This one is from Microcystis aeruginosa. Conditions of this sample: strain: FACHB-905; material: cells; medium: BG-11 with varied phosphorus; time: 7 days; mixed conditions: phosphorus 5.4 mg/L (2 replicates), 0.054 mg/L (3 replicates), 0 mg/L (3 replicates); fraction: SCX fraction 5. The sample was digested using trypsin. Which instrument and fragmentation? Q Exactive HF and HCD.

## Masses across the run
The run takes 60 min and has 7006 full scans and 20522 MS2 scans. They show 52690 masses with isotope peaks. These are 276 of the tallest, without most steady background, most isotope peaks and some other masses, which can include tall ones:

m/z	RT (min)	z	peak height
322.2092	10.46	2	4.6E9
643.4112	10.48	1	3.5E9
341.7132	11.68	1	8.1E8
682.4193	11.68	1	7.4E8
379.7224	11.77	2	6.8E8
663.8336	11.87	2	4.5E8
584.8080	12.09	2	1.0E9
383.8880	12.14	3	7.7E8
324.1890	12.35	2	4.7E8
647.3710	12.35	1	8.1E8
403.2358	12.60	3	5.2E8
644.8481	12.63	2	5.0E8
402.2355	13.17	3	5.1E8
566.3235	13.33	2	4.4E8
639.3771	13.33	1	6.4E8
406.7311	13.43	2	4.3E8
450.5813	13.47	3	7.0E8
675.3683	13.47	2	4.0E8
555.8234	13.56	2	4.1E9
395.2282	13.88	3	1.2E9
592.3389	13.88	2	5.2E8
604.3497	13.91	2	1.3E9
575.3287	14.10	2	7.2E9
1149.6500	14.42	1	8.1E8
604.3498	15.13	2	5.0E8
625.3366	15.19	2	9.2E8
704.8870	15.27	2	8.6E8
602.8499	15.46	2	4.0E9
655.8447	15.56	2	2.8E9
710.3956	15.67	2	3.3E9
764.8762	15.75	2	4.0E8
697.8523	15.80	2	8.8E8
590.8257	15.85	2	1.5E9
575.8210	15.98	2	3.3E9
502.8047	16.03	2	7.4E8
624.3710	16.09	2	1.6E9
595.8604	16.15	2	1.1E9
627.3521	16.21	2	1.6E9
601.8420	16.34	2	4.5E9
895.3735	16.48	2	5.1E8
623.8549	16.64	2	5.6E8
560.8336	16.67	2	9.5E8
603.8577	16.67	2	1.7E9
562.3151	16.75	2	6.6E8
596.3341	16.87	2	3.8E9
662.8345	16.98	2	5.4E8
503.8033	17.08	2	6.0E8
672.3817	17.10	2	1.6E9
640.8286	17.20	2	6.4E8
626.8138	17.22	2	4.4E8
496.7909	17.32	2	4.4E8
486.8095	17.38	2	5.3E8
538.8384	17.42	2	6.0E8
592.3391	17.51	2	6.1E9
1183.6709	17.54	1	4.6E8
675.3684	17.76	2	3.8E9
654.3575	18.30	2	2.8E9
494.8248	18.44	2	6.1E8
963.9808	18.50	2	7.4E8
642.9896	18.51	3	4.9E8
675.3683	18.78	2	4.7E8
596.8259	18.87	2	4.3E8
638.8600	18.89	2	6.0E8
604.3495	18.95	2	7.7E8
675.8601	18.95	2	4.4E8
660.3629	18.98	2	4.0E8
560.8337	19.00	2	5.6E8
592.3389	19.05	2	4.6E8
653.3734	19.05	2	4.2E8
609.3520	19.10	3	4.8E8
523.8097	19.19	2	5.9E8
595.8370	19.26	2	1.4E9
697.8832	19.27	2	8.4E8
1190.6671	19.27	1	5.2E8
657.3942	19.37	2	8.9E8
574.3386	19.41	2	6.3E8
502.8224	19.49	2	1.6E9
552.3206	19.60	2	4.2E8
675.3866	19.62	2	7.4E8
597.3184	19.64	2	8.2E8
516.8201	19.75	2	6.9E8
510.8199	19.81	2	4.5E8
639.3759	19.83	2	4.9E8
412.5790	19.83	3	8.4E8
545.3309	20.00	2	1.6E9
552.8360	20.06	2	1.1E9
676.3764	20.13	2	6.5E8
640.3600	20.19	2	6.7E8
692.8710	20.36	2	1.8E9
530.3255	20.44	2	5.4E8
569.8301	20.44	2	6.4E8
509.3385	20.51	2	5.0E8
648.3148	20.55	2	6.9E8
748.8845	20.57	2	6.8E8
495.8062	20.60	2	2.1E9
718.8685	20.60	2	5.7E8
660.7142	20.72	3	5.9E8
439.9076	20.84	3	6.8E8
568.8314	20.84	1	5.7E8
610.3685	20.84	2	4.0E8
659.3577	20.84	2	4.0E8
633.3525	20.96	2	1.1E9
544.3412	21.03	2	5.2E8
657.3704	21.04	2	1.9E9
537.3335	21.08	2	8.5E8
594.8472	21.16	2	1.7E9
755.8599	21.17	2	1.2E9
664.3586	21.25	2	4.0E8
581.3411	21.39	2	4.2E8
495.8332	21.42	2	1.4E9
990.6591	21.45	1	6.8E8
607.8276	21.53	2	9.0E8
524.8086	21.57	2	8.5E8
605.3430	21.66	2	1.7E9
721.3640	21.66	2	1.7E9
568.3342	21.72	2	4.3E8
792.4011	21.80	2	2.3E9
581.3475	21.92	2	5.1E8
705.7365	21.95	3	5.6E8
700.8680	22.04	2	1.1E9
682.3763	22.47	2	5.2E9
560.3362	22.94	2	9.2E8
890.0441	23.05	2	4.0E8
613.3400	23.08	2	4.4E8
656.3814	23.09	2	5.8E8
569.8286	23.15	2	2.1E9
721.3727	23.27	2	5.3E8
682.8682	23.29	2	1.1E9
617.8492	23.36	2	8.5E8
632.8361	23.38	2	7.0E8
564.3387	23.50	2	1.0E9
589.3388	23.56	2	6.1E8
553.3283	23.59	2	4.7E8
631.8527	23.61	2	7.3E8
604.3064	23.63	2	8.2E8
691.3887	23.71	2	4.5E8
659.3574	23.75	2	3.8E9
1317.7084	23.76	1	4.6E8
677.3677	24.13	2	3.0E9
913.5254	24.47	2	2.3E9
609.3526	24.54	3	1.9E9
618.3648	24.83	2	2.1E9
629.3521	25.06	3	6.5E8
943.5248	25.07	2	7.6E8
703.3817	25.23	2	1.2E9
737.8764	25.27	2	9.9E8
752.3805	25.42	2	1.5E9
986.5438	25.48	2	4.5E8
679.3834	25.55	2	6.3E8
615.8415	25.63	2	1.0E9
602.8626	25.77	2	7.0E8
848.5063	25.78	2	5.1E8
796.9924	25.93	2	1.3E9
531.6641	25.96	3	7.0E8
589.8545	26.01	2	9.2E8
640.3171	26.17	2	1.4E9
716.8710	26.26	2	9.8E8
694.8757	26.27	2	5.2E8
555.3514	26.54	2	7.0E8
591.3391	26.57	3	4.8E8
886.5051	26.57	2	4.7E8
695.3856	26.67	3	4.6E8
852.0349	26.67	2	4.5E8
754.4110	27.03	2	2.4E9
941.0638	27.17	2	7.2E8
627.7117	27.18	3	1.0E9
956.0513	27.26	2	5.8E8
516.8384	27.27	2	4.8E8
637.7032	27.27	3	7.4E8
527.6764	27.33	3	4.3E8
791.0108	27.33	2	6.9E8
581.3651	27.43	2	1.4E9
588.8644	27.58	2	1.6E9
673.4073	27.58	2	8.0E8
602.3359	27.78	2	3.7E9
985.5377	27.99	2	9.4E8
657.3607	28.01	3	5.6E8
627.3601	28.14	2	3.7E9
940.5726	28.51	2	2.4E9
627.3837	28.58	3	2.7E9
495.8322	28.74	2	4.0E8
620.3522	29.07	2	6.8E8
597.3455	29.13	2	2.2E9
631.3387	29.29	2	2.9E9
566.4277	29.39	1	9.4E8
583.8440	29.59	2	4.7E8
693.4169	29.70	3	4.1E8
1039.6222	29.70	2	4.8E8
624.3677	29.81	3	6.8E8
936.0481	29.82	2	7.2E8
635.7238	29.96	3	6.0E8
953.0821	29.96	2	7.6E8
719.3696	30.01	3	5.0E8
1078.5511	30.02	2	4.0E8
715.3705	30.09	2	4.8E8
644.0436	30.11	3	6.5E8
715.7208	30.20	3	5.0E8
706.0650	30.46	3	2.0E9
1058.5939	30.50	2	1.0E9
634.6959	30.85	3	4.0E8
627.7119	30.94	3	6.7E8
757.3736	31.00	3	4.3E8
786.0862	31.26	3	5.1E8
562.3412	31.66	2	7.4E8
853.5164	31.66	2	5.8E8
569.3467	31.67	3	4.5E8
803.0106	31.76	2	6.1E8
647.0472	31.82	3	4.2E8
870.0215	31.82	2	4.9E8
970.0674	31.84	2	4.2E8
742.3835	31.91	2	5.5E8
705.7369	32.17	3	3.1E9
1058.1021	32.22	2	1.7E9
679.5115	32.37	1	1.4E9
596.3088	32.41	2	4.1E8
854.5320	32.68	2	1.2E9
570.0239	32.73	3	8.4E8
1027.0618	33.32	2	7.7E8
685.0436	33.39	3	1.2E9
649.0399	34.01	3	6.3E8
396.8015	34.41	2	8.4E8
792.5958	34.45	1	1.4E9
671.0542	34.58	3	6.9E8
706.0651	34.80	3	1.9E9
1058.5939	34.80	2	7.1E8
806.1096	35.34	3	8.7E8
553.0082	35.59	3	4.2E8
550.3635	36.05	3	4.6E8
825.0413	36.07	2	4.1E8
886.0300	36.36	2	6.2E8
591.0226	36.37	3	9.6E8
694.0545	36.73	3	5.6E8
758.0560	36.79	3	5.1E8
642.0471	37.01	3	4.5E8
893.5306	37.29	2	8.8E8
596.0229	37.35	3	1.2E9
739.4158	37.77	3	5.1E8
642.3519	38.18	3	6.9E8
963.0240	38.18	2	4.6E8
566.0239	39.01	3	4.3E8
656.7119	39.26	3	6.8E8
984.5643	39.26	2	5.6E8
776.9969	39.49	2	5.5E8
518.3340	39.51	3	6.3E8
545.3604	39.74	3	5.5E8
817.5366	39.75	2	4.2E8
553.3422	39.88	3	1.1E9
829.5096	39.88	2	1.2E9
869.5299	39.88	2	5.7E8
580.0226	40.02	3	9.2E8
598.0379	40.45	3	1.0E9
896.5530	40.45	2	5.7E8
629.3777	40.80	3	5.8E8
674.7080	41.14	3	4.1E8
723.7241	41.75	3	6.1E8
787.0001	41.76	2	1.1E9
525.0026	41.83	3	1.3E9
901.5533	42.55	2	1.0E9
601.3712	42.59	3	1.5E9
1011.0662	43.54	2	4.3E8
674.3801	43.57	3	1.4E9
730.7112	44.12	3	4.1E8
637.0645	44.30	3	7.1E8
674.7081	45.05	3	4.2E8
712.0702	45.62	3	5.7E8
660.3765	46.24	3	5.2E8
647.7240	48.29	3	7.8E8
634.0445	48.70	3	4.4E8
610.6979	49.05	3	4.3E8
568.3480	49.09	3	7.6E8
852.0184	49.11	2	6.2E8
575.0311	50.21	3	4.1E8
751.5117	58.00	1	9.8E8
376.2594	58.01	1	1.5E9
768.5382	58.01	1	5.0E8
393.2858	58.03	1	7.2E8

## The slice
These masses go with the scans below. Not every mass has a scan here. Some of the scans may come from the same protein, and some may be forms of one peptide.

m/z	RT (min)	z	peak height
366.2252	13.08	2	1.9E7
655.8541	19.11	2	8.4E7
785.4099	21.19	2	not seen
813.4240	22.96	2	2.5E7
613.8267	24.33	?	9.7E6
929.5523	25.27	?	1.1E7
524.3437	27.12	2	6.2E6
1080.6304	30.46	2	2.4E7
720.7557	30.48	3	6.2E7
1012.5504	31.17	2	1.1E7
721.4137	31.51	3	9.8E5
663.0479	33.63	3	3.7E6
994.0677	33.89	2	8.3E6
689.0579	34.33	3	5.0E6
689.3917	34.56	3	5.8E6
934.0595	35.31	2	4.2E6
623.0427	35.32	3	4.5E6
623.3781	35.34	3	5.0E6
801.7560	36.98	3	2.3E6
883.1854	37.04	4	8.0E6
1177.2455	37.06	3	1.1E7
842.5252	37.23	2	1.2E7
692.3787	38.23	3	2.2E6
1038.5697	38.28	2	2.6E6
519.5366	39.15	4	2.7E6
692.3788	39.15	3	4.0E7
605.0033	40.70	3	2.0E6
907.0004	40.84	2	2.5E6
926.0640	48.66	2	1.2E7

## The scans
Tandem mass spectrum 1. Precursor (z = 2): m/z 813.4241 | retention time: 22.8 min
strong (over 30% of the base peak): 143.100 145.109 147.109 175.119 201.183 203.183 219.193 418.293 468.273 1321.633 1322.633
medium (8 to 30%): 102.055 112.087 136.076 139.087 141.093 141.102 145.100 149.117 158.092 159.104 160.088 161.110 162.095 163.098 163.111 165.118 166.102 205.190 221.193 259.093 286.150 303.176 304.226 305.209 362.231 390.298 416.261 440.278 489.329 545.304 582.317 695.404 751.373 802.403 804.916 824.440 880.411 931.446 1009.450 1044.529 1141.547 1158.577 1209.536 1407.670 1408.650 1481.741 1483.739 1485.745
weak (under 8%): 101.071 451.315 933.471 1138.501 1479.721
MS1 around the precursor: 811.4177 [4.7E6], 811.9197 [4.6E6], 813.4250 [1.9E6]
Potential peptides:
#1 [iTRAQ8plex]-YNLEQEELQR 99%
Fragment assignments: imm. Q = 101.07; imm. E = 102.06; imm. R-NH3 = 112.09; imm. Y = 136.08; y1-NH3 = 158.09; y1 = 175.12; y2-NH3 = 286.15; y2 = 303.18; y3 = 416.26; a1 = 440.28; b1 = 468.27; y4 = 545.30; b2 = 582.32; b3 = 695.40; y6 = 802.40; parent-NH3++ = 804.92; b4 = 824.44; y7 = 931.45; y8 = 1044.53; y9-NH3 = 1141.55; y9 = 1158.58

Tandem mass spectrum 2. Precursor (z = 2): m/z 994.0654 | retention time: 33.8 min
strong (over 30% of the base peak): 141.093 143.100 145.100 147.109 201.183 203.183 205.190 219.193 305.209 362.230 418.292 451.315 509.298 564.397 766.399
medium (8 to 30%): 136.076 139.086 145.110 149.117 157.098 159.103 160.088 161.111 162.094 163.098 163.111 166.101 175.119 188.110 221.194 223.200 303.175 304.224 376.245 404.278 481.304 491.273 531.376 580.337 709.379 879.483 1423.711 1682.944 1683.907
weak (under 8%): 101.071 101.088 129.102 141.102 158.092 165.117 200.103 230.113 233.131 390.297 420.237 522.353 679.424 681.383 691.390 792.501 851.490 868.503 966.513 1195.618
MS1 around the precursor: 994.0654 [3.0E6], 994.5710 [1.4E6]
Potential peptides:
#1 [iTRAQ8plex]-GFAEGISTQLDLK[iTRAQ8plex] 99%
Fragment assignments: imm. Q = 101.07; intact tag = 305.21; b1 = 362.23; y1 = 451.32; a2 = 481.30; b2 = 509.30; y2 = 564.40; b3 = 580.34; y3 = 679.42; a4 = 681.38; b4 = 709.38; b5 = 766.40; y4 = 792.50; a6 = 851.49; b6 = 879.48; b7 = 966.51; b9 = 1195.62; b11 = 1423.71

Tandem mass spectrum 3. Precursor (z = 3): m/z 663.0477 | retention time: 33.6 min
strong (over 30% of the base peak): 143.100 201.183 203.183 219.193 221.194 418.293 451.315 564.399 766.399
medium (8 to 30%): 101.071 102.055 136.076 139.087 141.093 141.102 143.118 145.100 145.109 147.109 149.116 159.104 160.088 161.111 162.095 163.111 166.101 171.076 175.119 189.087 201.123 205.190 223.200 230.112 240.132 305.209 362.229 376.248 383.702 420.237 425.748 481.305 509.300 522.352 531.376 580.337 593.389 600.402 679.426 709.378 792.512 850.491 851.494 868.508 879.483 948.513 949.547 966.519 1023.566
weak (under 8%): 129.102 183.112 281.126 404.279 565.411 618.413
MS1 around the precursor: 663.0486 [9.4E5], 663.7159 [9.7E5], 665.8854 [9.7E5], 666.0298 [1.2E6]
The same neutral mass as scan 2, in a different charge state and at about the same time. The peaks in common include that scan's b4, b5, b6, b7, y1, y2, y3 and y4.
Potential peptides:
#1 [iTRAQ8plex]-GFAEGISTQLDLK[iTRAQ8plex] 99%
Fragment assignments: imm. Q = 101.07; imm. E = 102.06; intact tag = 305.21; b1 = 362.23; y1 = 451.32; a2 = 481.31; b2 = 509.30; y2 = 564.40; b3 = 580.34; y3 = 679.43; b4 = 709.38; b5 = 766.40; y4 = 792.51; a6 = 851.49; b6 = 879.48; b7 = 966.52

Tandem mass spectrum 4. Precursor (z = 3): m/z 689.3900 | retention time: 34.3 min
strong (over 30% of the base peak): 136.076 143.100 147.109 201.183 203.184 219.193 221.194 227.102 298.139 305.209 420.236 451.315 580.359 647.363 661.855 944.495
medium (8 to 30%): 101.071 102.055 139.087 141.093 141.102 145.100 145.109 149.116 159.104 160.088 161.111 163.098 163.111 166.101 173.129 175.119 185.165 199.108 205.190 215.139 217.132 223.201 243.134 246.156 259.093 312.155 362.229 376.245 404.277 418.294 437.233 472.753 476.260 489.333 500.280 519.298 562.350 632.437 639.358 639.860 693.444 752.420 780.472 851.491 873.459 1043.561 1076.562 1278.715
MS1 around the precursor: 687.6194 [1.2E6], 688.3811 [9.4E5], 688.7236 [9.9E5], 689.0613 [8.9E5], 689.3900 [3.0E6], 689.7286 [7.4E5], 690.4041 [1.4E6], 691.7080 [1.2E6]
Potential peptides:
#1 [iTRAQ8plex]-DVQPEAVIESIEK[iTRAQ8plex] selected as M+1 99%
Fragment assignments: imm. Q = 101.07; imm. E = 102.06; int. PEA = 298.14; intact tag = 305.21; b1 = 420.24; y1 = 451.32; b2 = 519.30; y2-H2O = 562.35; y2 = 580.36; b3 = 647.36; y3 = 693.44; y4 = 780.47; b5 = 873.46; b6 = 944.50; b7 = 1043.56

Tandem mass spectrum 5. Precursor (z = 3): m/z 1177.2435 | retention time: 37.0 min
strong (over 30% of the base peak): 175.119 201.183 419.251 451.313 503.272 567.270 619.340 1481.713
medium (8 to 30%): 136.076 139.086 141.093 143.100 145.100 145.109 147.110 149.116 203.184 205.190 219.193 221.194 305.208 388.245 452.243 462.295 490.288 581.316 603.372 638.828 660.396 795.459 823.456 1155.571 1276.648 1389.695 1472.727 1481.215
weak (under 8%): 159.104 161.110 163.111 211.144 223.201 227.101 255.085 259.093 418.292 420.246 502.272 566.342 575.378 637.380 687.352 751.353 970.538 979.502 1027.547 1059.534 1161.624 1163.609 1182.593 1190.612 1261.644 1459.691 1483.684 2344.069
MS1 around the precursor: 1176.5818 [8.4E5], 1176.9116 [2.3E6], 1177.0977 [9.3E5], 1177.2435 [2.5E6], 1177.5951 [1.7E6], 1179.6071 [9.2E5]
Potential peptides:
#1 [iTRAQ8plex]-M[Oxidation]N[Deamidated]PSPESTFVC[Carbamidomethyl]PIIIEDDRTGLDTETIR selected as M+2 90%
Fragment assignments: y1 = 175.12; b1 = 452.24; y9++ = 503.27; b2 = 567.27; y10++ = 581.32; y5 = 619.34; y11++ = 638.83; b4 = 751.35; y10 = 1161.62; y11 = 1276.65; y26-NH3++ = 1472.73; y26++ = 1481.22; y26++ isotope = 1481.71

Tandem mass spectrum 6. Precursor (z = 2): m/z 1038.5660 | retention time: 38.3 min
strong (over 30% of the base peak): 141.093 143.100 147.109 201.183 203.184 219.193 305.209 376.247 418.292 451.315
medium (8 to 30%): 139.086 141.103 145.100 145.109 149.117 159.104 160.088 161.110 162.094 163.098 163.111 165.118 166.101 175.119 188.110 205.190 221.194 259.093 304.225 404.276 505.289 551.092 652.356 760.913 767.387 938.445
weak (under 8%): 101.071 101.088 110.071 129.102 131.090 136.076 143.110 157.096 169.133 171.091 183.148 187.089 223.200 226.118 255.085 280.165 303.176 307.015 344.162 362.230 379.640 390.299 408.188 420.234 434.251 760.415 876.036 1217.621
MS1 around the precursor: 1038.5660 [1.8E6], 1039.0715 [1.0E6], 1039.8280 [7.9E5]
Potential peptides:
#1 [iTRAQ8plex]-AEFDGNPLSFLEK[iTRAQ8plex] selected as M+1 99%
Fragment assignments: intact tag = 305.21; b1 = 376.25; y1 = 451.32; b2 = 505.29; b3 = 652.36; b4 = 767.39; b6 = 938.45

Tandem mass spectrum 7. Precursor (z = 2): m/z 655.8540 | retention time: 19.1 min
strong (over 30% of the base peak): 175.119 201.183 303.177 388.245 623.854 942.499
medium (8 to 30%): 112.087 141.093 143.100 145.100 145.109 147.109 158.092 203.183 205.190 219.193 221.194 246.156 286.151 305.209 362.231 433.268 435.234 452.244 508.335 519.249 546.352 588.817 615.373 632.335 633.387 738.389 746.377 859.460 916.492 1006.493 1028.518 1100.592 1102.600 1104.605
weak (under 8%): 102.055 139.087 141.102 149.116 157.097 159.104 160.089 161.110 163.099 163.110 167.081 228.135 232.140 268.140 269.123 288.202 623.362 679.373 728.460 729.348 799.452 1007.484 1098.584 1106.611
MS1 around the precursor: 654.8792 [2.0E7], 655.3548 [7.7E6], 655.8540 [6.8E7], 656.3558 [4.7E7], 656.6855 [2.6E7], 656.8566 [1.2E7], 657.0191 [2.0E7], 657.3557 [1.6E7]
Potential peptides:
#1 [iTRAQ8plex]-M[Oxidation]LNLSEQR 99%
Fragment assignments: imm. E = 102.06; imm. R-NH3 = 112.09; y1-NH3 = 158.09; y1 = 175.12; y2-NH3 = 286.15; y2 = 303.18; intact tag = 305.21; b1 = 452.24; y4 = 519.25; b3-CH4SO = 615.37; parent-CH4SO++ = 623.85; y5 = 632.34; b3 = 679.37; b4-CH4SO = 728.46; y6-NH3 = 729.35; y6 = 746.38; y7 = 859.46

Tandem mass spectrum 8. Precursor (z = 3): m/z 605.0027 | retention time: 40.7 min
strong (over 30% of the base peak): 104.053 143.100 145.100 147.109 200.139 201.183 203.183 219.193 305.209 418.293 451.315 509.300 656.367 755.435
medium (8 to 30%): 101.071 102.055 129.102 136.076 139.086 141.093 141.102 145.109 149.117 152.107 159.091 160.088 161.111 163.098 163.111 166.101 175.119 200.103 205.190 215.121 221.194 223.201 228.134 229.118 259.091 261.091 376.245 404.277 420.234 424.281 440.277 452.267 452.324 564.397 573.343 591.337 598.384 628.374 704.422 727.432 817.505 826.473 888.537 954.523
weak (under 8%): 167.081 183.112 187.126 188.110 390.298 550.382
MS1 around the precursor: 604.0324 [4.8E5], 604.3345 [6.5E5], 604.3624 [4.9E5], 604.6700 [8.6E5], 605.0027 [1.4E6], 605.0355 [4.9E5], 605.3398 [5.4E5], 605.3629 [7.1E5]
Potential peptides:
#1 [iTRAQ8plex]-FGFVAQMEFK[iTRAQ8plex] selected as M+1 99%
Fragment assignments: imm. Q = 101.07; imm. E = 102.06; imm. M = 104.05; intact tag = 305.21; a1 = 424.28; y1 = 451.32; b2 = 509.30; y2 = 598.38; a3 = 628.37; b3 = 656.37; y3 = 727.43; b4 = 755.44; b5 = 826.47; b6 = 954.52

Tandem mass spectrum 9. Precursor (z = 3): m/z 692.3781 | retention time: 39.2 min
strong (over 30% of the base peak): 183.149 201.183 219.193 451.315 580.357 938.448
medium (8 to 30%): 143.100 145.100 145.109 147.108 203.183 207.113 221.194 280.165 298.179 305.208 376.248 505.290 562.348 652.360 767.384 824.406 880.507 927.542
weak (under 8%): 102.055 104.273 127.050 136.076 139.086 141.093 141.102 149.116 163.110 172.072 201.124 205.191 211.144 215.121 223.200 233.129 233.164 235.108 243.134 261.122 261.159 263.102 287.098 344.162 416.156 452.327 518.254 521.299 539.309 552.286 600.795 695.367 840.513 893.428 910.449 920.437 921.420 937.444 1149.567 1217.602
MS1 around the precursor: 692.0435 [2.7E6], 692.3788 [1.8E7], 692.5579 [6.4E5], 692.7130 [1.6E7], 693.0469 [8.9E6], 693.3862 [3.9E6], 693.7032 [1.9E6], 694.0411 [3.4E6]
Potential peptides:
#1 [iTRAQ8plex]-AEFDGNPLSFLEK[iTRAQ8plex] 99%
Fragment assignments: imm. E = 102.06; int. GN = 172.07; int. PL-CO = 183.15; int. LS = 201.12; int. SF-CO = 207.11; int. PL = 211.14; int. FL-CO = 233.16; int. SF = 235.11; int. LE = 243.13; int. FL = 261.16; int. FD = 263.10; int. DGN = 287.10; b1 = 376.25; y1 = 451.32; b2 = 505.29; y2-H2O = 562.35; y2 = 580.36; b3 = 652.36; b4 = 767.38; b5 = 824.41; y4 = 840.51; a6 = 910.45; b6-H2O = 920.44; b6-NH3 = 921.42; y5 = 927.54; b6 = 938.45; b9-H2O = 1217.60

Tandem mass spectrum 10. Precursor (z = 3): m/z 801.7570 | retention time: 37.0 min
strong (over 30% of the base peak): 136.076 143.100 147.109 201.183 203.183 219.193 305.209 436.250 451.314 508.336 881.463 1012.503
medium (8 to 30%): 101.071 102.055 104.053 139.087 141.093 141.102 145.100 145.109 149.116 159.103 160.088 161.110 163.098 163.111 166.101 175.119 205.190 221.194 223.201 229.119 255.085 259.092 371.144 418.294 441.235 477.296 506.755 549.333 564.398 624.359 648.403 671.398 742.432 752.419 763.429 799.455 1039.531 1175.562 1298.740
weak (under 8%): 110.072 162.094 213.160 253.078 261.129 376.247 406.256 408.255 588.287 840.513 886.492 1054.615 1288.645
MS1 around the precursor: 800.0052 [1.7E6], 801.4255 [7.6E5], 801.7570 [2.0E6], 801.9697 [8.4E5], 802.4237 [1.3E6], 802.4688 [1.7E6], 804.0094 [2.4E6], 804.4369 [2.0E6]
Potential peptides:
#1 [iTRAQ8plex]-TAFQEMYIVESGAYGK[iTRAQ8plex] selected as M+1 99%
Fragment assignments: imm. Q = 101.07; imm. E = 102.06; imm. M = 104.05; imm. Y = 136.08; intact tag = 305.21; b1 = 406.26; y1 = 451.31; b2 = 477.30; y2 = 508.34; b3 = 624.36; y3 = 671.40; y4 = 742.43; b4 = 752.42; y5 = 799.46; b5 = 881.46; y6 = 886.49; b6 = 1012.50; b7 = 1175.56; b8 = 1288.65

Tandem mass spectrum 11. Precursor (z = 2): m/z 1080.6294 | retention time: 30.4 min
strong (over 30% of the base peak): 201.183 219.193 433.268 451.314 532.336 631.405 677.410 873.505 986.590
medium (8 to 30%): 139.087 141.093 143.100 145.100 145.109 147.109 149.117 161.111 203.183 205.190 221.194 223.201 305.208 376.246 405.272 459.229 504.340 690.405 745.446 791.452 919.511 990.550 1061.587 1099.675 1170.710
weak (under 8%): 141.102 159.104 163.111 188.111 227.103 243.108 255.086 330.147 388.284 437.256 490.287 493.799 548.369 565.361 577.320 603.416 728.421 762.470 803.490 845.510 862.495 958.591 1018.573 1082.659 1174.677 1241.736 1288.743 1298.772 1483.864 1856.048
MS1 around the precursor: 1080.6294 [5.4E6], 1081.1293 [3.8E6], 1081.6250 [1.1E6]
Potential peptides:
#1 [iTRAQ8plex]-QVVNQLIAAGANPEK[iTRAQ8plex] 99%
Fragment assignments: int. PE = 227.10; int. NQ = 243.11; a1 = 405.27; b1 = 433.27; y1 = 451.31; a2 = 504.34; b2 = 532.34; a3 = 603.42; b3 = 631.41; y3 = 677.41; b4-NH3 = 728.42; b4 = 745.45; y4 = 791.45; a5 = 845.51; y5 = 862.50; b5 = 873.51; y6 = 919.51; a6 = 958.59; b6 = 986.59; y7 = 990.55; y8 = 1061.59; b7-NH3 = 1082.66; b7 = 1099.68; b8 = 1170.71; y9 = 1174.68; b9 = 1241.74; b10 = 1298.77; b12 = 1483.86

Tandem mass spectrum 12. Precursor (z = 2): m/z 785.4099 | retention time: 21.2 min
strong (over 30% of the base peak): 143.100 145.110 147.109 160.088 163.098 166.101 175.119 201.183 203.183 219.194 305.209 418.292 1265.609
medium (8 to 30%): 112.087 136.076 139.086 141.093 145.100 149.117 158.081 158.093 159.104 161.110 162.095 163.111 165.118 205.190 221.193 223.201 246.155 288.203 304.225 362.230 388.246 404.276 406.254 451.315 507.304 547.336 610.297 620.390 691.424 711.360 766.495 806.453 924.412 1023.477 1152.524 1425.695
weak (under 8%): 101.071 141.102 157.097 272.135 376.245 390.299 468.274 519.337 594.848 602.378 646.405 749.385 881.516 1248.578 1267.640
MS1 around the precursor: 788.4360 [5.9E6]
Potential peptides:
#1 [iTRAQ8plex]-LEVGQETGYNR 99%
Fragment assignments: imm. Q = 101.07; imm. R-NH3 = 112.09; imm. Y = 136.08; y1-NH3 = 158.09; y1 = 175.12; y2-NH3 = 272.14; intact tag = 305.21; a1 = 390.30; b1 = 418.29; a2 = 519.34; b2 = 547.34; y5 = 610.30; b3 = 646.41; y8 = 924.41; y9 = 1023.48; y10 = 1152.52

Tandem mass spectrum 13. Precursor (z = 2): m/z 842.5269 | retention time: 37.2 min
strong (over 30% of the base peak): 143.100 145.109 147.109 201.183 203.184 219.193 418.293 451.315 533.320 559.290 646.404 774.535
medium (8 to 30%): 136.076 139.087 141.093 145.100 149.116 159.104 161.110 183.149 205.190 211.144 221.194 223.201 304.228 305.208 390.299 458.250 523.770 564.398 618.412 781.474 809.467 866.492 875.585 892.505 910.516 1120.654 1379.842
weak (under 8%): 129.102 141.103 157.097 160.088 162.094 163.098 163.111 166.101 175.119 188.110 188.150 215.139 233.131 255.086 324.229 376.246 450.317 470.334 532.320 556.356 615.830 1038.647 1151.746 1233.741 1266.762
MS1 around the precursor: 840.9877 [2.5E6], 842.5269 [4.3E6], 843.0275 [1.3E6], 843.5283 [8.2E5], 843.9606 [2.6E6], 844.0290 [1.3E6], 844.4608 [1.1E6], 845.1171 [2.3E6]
Potential peptides:
#1 [iTRAQ8plex]-LDLYTPLIK[iTRAQ8plex] 99%
Fragment assignments: imm. Y = 136.08; int. PLI = 324.23; a1 = 390.30; b1 = 418.29; y1 = 451.32; b2 = 533.32; y2 = 564.40; a3 = 618.41; b3 = 646.40; y4 = 774.54; a4 = 781.47; b4 = 809.47; y5 = 875.59; b5-H2O = 892.51; b5 = 910.52; y6 = 1038.65; b7 = 1120.65; b8 = 1233.74; y8 = 1266.76

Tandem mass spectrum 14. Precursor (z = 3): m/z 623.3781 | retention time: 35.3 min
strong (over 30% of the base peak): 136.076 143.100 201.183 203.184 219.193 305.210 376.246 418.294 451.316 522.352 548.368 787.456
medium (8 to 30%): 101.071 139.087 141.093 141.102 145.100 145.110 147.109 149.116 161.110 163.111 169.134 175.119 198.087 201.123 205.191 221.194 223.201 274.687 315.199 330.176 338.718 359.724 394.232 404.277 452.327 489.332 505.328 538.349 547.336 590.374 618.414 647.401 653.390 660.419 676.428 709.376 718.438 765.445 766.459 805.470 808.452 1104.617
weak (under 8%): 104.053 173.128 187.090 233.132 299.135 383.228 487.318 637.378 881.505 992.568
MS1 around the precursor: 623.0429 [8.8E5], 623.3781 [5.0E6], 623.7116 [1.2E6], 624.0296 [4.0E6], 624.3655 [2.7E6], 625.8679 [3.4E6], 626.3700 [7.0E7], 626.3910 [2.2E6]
Potential peptides:
#1 [iTRAQ8plex]-LSLM[Oxidation]LNVIDPK[iTRAQ8plex] selected as M+1 99%
Fragment assignments: imm. M = 104.05; y2++ = 274.69; intact tag = 305.21; b1 = 418.29; y1 = 451.32; b2-H2O = 487.32; b2 = 505.33; y2 = 548.37; b3 = 618.41; b4 = 765.45; b6 = 992.57

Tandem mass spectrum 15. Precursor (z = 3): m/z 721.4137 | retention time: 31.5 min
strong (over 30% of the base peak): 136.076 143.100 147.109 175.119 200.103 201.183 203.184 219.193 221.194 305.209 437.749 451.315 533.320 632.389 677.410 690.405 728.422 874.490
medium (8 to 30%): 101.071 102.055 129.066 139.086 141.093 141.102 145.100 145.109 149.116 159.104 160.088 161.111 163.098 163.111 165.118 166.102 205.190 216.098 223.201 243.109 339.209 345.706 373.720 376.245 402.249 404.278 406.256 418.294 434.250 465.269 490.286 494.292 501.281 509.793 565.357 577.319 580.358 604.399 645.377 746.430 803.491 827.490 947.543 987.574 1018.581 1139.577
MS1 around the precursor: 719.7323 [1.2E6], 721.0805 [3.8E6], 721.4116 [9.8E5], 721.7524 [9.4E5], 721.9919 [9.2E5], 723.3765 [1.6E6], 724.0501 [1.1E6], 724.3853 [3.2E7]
Potential peptides:
#1 [iTRAQ8plex]-Q[Deamidated]VVNQLIAAGAN[Deamidated]PEK[iTRAQ8plex] 75%
#2 [iTRAQ8plex]-Q[Deamidated]VVNQLIAAGANPEK[iTRAQ8plex] selected as M+1 20%
Fragment assignments under the best match: imm. Q = 101.07; imm. E = 102.06; int. AAG = 200.10; intact tag = 305.21; y3++ = 339.21; a1 = 406.26; b1 = 434.25; y1 = 451.32; b2 = 533.32; y2 = 580.36; a3 = 604.40; b3 = 632.39; y3 = 677.41; b4-H2O = 728.42; b4 = 746.43; b5 = 874.49; b6 = 987.57

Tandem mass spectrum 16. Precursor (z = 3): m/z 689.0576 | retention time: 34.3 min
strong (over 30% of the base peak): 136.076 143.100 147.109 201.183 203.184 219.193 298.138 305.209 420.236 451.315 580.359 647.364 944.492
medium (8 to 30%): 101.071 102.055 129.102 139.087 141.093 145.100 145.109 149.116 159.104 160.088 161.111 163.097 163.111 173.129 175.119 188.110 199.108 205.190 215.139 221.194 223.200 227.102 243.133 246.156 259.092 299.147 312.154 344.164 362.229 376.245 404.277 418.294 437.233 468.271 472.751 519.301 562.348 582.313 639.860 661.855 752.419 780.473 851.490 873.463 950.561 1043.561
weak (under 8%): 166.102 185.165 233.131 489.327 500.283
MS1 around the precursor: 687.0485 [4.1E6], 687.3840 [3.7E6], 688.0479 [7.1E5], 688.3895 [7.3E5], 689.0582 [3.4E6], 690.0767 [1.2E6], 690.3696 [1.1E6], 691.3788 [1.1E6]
Potential peptides:
#1 [iTRAQ8plex]-DVQPEAVIESIEK[iTRAQ8plex] 99%
Fragment assignments: imm. Q = 101.07; imm. E = 102.06; int. PEA = 298.14; intact tag = 305.21; b1 = 420.24; y1 = 451.32; b2 = 519.30; y2-H2O = 562.35; y2 = 580.36; b3 = 647.36; y4 = 780.47; b5 = 873.46; b6 = 944.49; b7 = 1043.56

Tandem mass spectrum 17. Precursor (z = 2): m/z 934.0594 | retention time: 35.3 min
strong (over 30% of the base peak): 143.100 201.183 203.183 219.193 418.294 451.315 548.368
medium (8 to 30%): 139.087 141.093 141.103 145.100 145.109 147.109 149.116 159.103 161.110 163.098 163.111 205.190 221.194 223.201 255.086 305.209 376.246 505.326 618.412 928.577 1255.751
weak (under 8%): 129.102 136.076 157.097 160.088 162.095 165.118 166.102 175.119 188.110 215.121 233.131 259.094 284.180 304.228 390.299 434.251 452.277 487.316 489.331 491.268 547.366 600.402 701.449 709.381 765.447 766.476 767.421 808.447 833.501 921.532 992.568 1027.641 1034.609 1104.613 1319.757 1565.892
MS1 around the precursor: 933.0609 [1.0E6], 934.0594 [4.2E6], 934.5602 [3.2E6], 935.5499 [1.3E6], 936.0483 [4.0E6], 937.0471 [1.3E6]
Potential peptides:
#1 [iTRAQ8plex]-LSLM[Oxidation]LNVIDPK[iTRAQ8plex] 99%
Fragment assignments: intact tag = 305.21; a1 = 390.30; b1 = 418.29; y1 = 451.32; b2-H2O = 487.32; b2 = 505.33; y2 = 548.37; b3-H2O = 600.40; b3 = 618.41; b4-CH4SO = 701.45; b4 = 765.45; b6-CH4SO = 928.58; b6 = 992.57; b7-CH4SO = 1027.64; b9-CH4SO = 1255.75; b9 = 1319.76

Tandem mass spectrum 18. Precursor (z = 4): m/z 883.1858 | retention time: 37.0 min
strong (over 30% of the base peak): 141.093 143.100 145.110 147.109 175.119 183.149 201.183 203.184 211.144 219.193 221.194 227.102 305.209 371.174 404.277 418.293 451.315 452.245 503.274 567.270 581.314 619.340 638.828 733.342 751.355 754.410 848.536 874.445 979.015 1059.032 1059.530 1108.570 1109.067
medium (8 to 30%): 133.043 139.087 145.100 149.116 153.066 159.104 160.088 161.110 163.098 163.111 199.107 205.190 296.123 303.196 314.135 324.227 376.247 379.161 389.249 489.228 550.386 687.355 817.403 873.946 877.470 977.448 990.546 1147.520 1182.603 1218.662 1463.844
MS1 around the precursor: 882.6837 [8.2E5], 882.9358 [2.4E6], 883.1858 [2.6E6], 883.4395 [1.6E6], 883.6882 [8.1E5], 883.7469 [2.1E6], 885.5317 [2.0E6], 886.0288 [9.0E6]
Potential peptides:
#1 [iTRAQ8plex]-M[Oxidation]N[Deamidated]PSPESTFVC[Carbamidomethyl]PIIIEDDRTGLDTETIR selected as M+2 90%
Fragment assignments: imm. C(cam) = 133.04; y1 = 175.12; int. SPE-H2O = 296.12; int. SPE = 314.14; int. PII = 324.23; int. C[Carbamidomethyl]PI = 371.17; y3 = 389.25; b1 = 452.25; b2-CH4SO = 503.27; b2 = 567.27; y10++ = 581.31; y5 = 619.34; y11++ = 638.83; b4-H2O = 733.34; b4 = 751.36; y14++ = 817.40; y15++ = 873.95; y15++ isotope = 874.45; b6 = 977.45; y17++ = 979.02; y18++ = 1059.03; y18++ isotope = 1059.53; y19++ = 1108.57; y19++ isotope = 1109.07; b8-H2O = 1147.52

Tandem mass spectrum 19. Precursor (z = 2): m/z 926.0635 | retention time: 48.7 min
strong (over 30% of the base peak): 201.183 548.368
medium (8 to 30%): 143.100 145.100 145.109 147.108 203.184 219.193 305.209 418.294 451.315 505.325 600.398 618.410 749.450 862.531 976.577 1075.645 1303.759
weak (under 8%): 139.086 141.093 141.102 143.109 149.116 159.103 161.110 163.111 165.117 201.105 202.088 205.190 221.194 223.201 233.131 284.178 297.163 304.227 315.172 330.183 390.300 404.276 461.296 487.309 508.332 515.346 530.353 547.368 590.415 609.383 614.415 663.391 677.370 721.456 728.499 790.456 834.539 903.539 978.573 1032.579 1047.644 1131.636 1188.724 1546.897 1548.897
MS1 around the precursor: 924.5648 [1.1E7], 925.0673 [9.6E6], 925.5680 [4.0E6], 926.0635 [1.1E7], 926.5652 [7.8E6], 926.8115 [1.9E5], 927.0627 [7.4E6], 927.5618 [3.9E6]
Against scan 17, the neutral mass is about 15.99 Da lighter. Shared peaks include scan 17's b1, b2, b3, y1 and y2. Moved by the same mass: scan 17's b4 to 749.45, b6 to 976.58, b9 to 1303.76.
Potential peptides:
#1 [iTRAQ8plex]-LSLMLNVIDPK[iTRAQ8plex] 99%
Fragment assignments: intact tag = 305.21; a1 = 390.30; b1 = 418.29; y1 = 451.32; b2 = 505.33; y2 = 548.37; a3 = 590.42; b3-H2O = 600.40; b3 = 618.41; y3 = 663.39; a4 = 721.46; b4 = 749.45; a5 = 834.54; b5 = 862.53; b6 = 976.58; a7 = 1047.64; b7 = 1075.65; b8 = 1188.72; b9 = 1303.76

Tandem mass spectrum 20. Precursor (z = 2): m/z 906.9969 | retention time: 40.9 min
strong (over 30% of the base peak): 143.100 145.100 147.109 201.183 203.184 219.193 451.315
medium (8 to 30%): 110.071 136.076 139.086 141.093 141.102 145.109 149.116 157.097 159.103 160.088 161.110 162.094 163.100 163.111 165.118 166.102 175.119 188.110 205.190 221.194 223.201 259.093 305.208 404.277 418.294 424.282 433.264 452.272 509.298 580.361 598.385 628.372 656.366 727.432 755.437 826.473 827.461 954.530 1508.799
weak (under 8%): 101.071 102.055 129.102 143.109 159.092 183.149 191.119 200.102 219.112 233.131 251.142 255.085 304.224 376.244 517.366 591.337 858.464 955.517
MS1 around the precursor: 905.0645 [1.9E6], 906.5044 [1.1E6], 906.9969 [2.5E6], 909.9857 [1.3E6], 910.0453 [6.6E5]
Potential peptides:
#1 [iTRAQ8plex]-FGFVAQMEFK[iTRAQ8plex] selected as M+1 95%
Fragment assignments: imm. Q = 101.07; imm. E = 102.06; intact tag = 305.21; a1 = 424.28; y1 = 451.32; b1 = 452.27; b2 = 509.30; y2 = 598.39; a3 = 628.37; b3 = 656.37; y3 = 727.43; b4 = 755.44; b5 = 826.47; y4 = 858.46; b6 = 954.53

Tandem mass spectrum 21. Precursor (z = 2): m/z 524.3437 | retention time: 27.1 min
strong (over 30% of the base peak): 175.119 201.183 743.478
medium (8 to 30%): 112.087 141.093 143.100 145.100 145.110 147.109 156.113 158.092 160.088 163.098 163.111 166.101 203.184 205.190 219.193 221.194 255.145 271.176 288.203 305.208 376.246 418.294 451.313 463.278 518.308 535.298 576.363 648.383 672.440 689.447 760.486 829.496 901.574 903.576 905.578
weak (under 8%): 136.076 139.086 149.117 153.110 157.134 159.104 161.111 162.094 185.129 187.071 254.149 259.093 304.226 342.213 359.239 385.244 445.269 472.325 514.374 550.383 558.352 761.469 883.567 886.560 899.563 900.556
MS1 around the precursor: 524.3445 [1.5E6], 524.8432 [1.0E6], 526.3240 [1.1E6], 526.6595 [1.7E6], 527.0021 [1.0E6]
Potential peptides: unassigned

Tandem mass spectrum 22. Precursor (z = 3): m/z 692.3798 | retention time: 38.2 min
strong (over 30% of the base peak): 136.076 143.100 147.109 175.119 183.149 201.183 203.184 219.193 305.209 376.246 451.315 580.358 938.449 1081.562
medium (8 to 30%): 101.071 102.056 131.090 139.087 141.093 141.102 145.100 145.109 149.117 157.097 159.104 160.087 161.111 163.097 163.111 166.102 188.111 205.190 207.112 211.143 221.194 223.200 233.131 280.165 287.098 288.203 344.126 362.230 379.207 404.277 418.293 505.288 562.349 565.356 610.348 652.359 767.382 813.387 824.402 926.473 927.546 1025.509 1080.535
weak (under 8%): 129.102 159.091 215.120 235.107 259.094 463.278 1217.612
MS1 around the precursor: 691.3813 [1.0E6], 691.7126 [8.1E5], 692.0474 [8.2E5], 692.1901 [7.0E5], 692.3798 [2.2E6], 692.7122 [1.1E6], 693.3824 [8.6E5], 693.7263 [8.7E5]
Same precursor as scan 9. Recurring here: scan 9's b2, b3, b4, b5, b6, y1, y2 and y5.
Potential peptides:
#1 [iTRAQ8plex]-AEFDGNPLSFLEK[iTRAQ8plex] 99%
Fragment assignments: imm. E = 102.06; int. DGN = 287.10; intact tag = 305.21; b1 = 376.25; y1 = 451.32; b2 = 505.29; y2-H2O = 562.35; y2 = 580.36; b3 = 652.36; b4 = 767.38; b5 = 824.40; y5 = 927.55; b6 = 938.45; b9-H2O = 1217.61

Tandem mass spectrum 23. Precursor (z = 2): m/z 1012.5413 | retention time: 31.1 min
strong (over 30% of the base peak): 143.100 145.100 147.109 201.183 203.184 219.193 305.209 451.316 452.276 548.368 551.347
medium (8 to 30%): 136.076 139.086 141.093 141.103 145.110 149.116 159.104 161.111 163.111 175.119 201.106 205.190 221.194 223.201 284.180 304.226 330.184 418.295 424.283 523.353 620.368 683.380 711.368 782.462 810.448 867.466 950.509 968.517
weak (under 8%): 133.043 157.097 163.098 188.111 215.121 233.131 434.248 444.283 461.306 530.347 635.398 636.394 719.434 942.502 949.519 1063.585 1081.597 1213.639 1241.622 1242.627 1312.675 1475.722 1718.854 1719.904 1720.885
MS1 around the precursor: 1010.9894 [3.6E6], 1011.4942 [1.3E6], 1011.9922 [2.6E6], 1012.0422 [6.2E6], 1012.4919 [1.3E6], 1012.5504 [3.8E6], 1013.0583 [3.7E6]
Potential peptides:
#1 [iTRAQ8plex]-FVC[Carbamidomethyl]VGTIC[Carbamidomethyl]AYPK[iTRAQ8plex] selected as M+1 90%
Fragment assignments: imm. C(cam) = 133.04; imm. Y = 136.08; int. VG = 157.10; intact tag = 305.21; a1 = 424.28; y1 = 451.32; b1 = 452.28; a2 = 523.35; y2 = 548.37; b2 = 551.35; a3 = 683.38; b3 = 711.37; y4 = 782.46; b4 = 810.45; b5 = 867.47; y5 = 942.50; b6-H2O = 950.51; b6 = 968.52; b7-H2O = 1063.59; b7 = 1081.60; y8 = 1213.64; b8 = 1241.62; b8 isotope = 1242.63; b9 = 1312.68; b10 = 1475.72

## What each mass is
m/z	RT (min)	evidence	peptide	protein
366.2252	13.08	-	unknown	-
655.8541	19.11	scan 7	[iTRAQ8plex]-M[Oxidation]LNLSEQR	fcl
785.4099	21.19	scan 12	[iTRAQ8plex]-LEVGQETGYNR	Polysaccharide export protein (B0JNV7)
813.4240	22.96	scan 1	[iTRAQ8plex]-YNLEQEELQR	chlI
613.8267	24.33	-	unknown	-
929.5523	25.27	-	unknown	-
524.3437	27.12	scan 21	unknown	-
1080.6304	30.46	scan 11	[iTRAQ8plex]-QVVNQLIAAGANPEK[iTRAQ8plex]	fcl
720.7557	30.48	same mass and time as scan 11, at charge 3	[iTRAQ8plex]-QVVNQLIAAGANPEK[iTRAQ8plex]	fcl
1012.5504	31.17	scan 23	[iTRAQ8plex]-FVC[Carbamidomethyl]VGTIC[Carbamidomethyl]AYPK[iTRAQ8plex] selected as M+1	fcl
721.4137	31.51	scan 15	[iTRAQ8plex]-Q[Deamidated]VVNQLIAAGAN[Deamidated]PEK[iTRAQ8plex] (uncertain)	fcl
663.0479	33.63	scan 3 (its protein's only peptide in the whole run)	[iTRAQ8plex]-GFAEGISTQLDLK[iTRAQ8plex]	DUF2993 domain-containing protein (B0JQD8) (rests on one peptide)
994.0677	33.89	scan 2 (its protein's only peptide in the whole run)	[iTRAQ8plex]-GFAEGISTQLDLK[iTRAQ8plex]	DUF2993 domain-containing protein (B0JQD8) (rests on one peptide)
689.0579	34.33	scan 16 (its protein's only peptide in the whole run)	[iTRAQ8plex]-DVQPEAVIESIEK[iTRAQ8plex]	Radical SAM core domain-containing protein (B0JN72) (rests on one peptide)
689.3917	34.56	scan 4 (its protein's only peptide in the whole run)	[iTRAQ8plex]-DVQPEAVIESIEK[iTRAQ8plex] selected as M+1	Radical SAM core domain-containing protein (B0JN72) (rests on one peptide)
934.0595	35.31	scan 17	[iTRAQ8plex]-LSLM[Oxidation]LNVIDPK[iTRAQ8plex]	chlI
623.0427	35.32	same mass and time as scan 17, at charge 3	[iTRAQ8plex]-LSLM[Oxidation]LNVIDPK[iTRAQ8plex]	chlI
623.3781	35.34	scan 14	[iTRAQ8plex]-LSLM[Oxidation]LNVIDPK[iTRAQ8plex] selected as M+1	chlI
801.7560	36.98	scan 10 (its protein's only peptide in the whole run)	[iTRAQ8plex]-TAFQEMYIVESGAYGK[iTRAQ8plex] selected as M+1	speE (rests on one peptide)
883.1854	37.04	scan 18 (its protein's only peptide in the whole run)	[iTRAQ8plex]-M[Oxidation]N[Deamidated]PSPESTFVC[Carbamidomethyl]PIIIEDDRTGLDTETIR selected as M+2	Glycogen phosphorylase (B0JNB5) (rests on one peptide)
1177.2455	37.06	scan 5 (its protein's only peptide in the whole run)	[iTRAQ8plex]-M[Oxidation]N[Deamidated]PSPESTFVC[Carbamidomethyl]PIIIEDDRTGLDTETIR selected as M+2	Glycogen phosphorylase (B0JNB5) (rests on one peptide)
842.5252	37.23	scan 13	[iTRAQ8plex]-LDLYTPLIK[iTRAQ8plex]	Polysaccharide export protein (B0JNV7)
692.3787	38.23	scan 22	[iTRAQ8plex]-AEFDGNPLSFLEK[iTRAQ8plex]	chlI
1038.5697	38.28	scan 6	[iTRAQ8plex]-AEFDGNPLSFLEK[iTRAQ8plex] selected as M+1	chlI
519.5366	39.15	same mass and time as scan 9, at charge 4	[iTRAQ8plex]-AEFDGNPLSFLEK[iTRAQ8plex]	chlI
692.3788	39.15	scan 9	[iTRAQ8plex]-AEFDGNPLSFLEK[iTRAQ8plex]	chlI
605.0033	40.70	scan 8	[iTRAQ8plex]-FGFVAQMEFK[iTRAQ8plex] selected as M+1	fcl
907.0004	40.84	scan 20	[iTRAQ8plex]-FGFVAQMEFK[iTRAQ8plex] selected as M+1	fcl
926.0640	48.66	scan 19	[iTRAQ8plex]-LSLMLNVIDPK[iTRAQ8plex]	chlI

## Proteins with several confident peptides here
- Scans 1, 6, 9, 14, 17, 19 and 22: 3 peptides of Mg-protoporphyrin IX chelatase (chlI, B0JVW7). These scans cover residues 29-39 and 234-256 of its 357 residues.
- Scans 7, 8, 11, 15, 20 and 23: 4 peptides of GDP-L-fucose synthase (fcl, B0JKM3). These scans cover residues 1-8, 21-35, 105-116 and 288-297 of its 312 residues.
- Scans 12 and 13: 2 peptides of Polysaccharide export protein (MAE_37150, B0JNV7). These scans cover residues 226-234 and 254-264 of its 404 residues.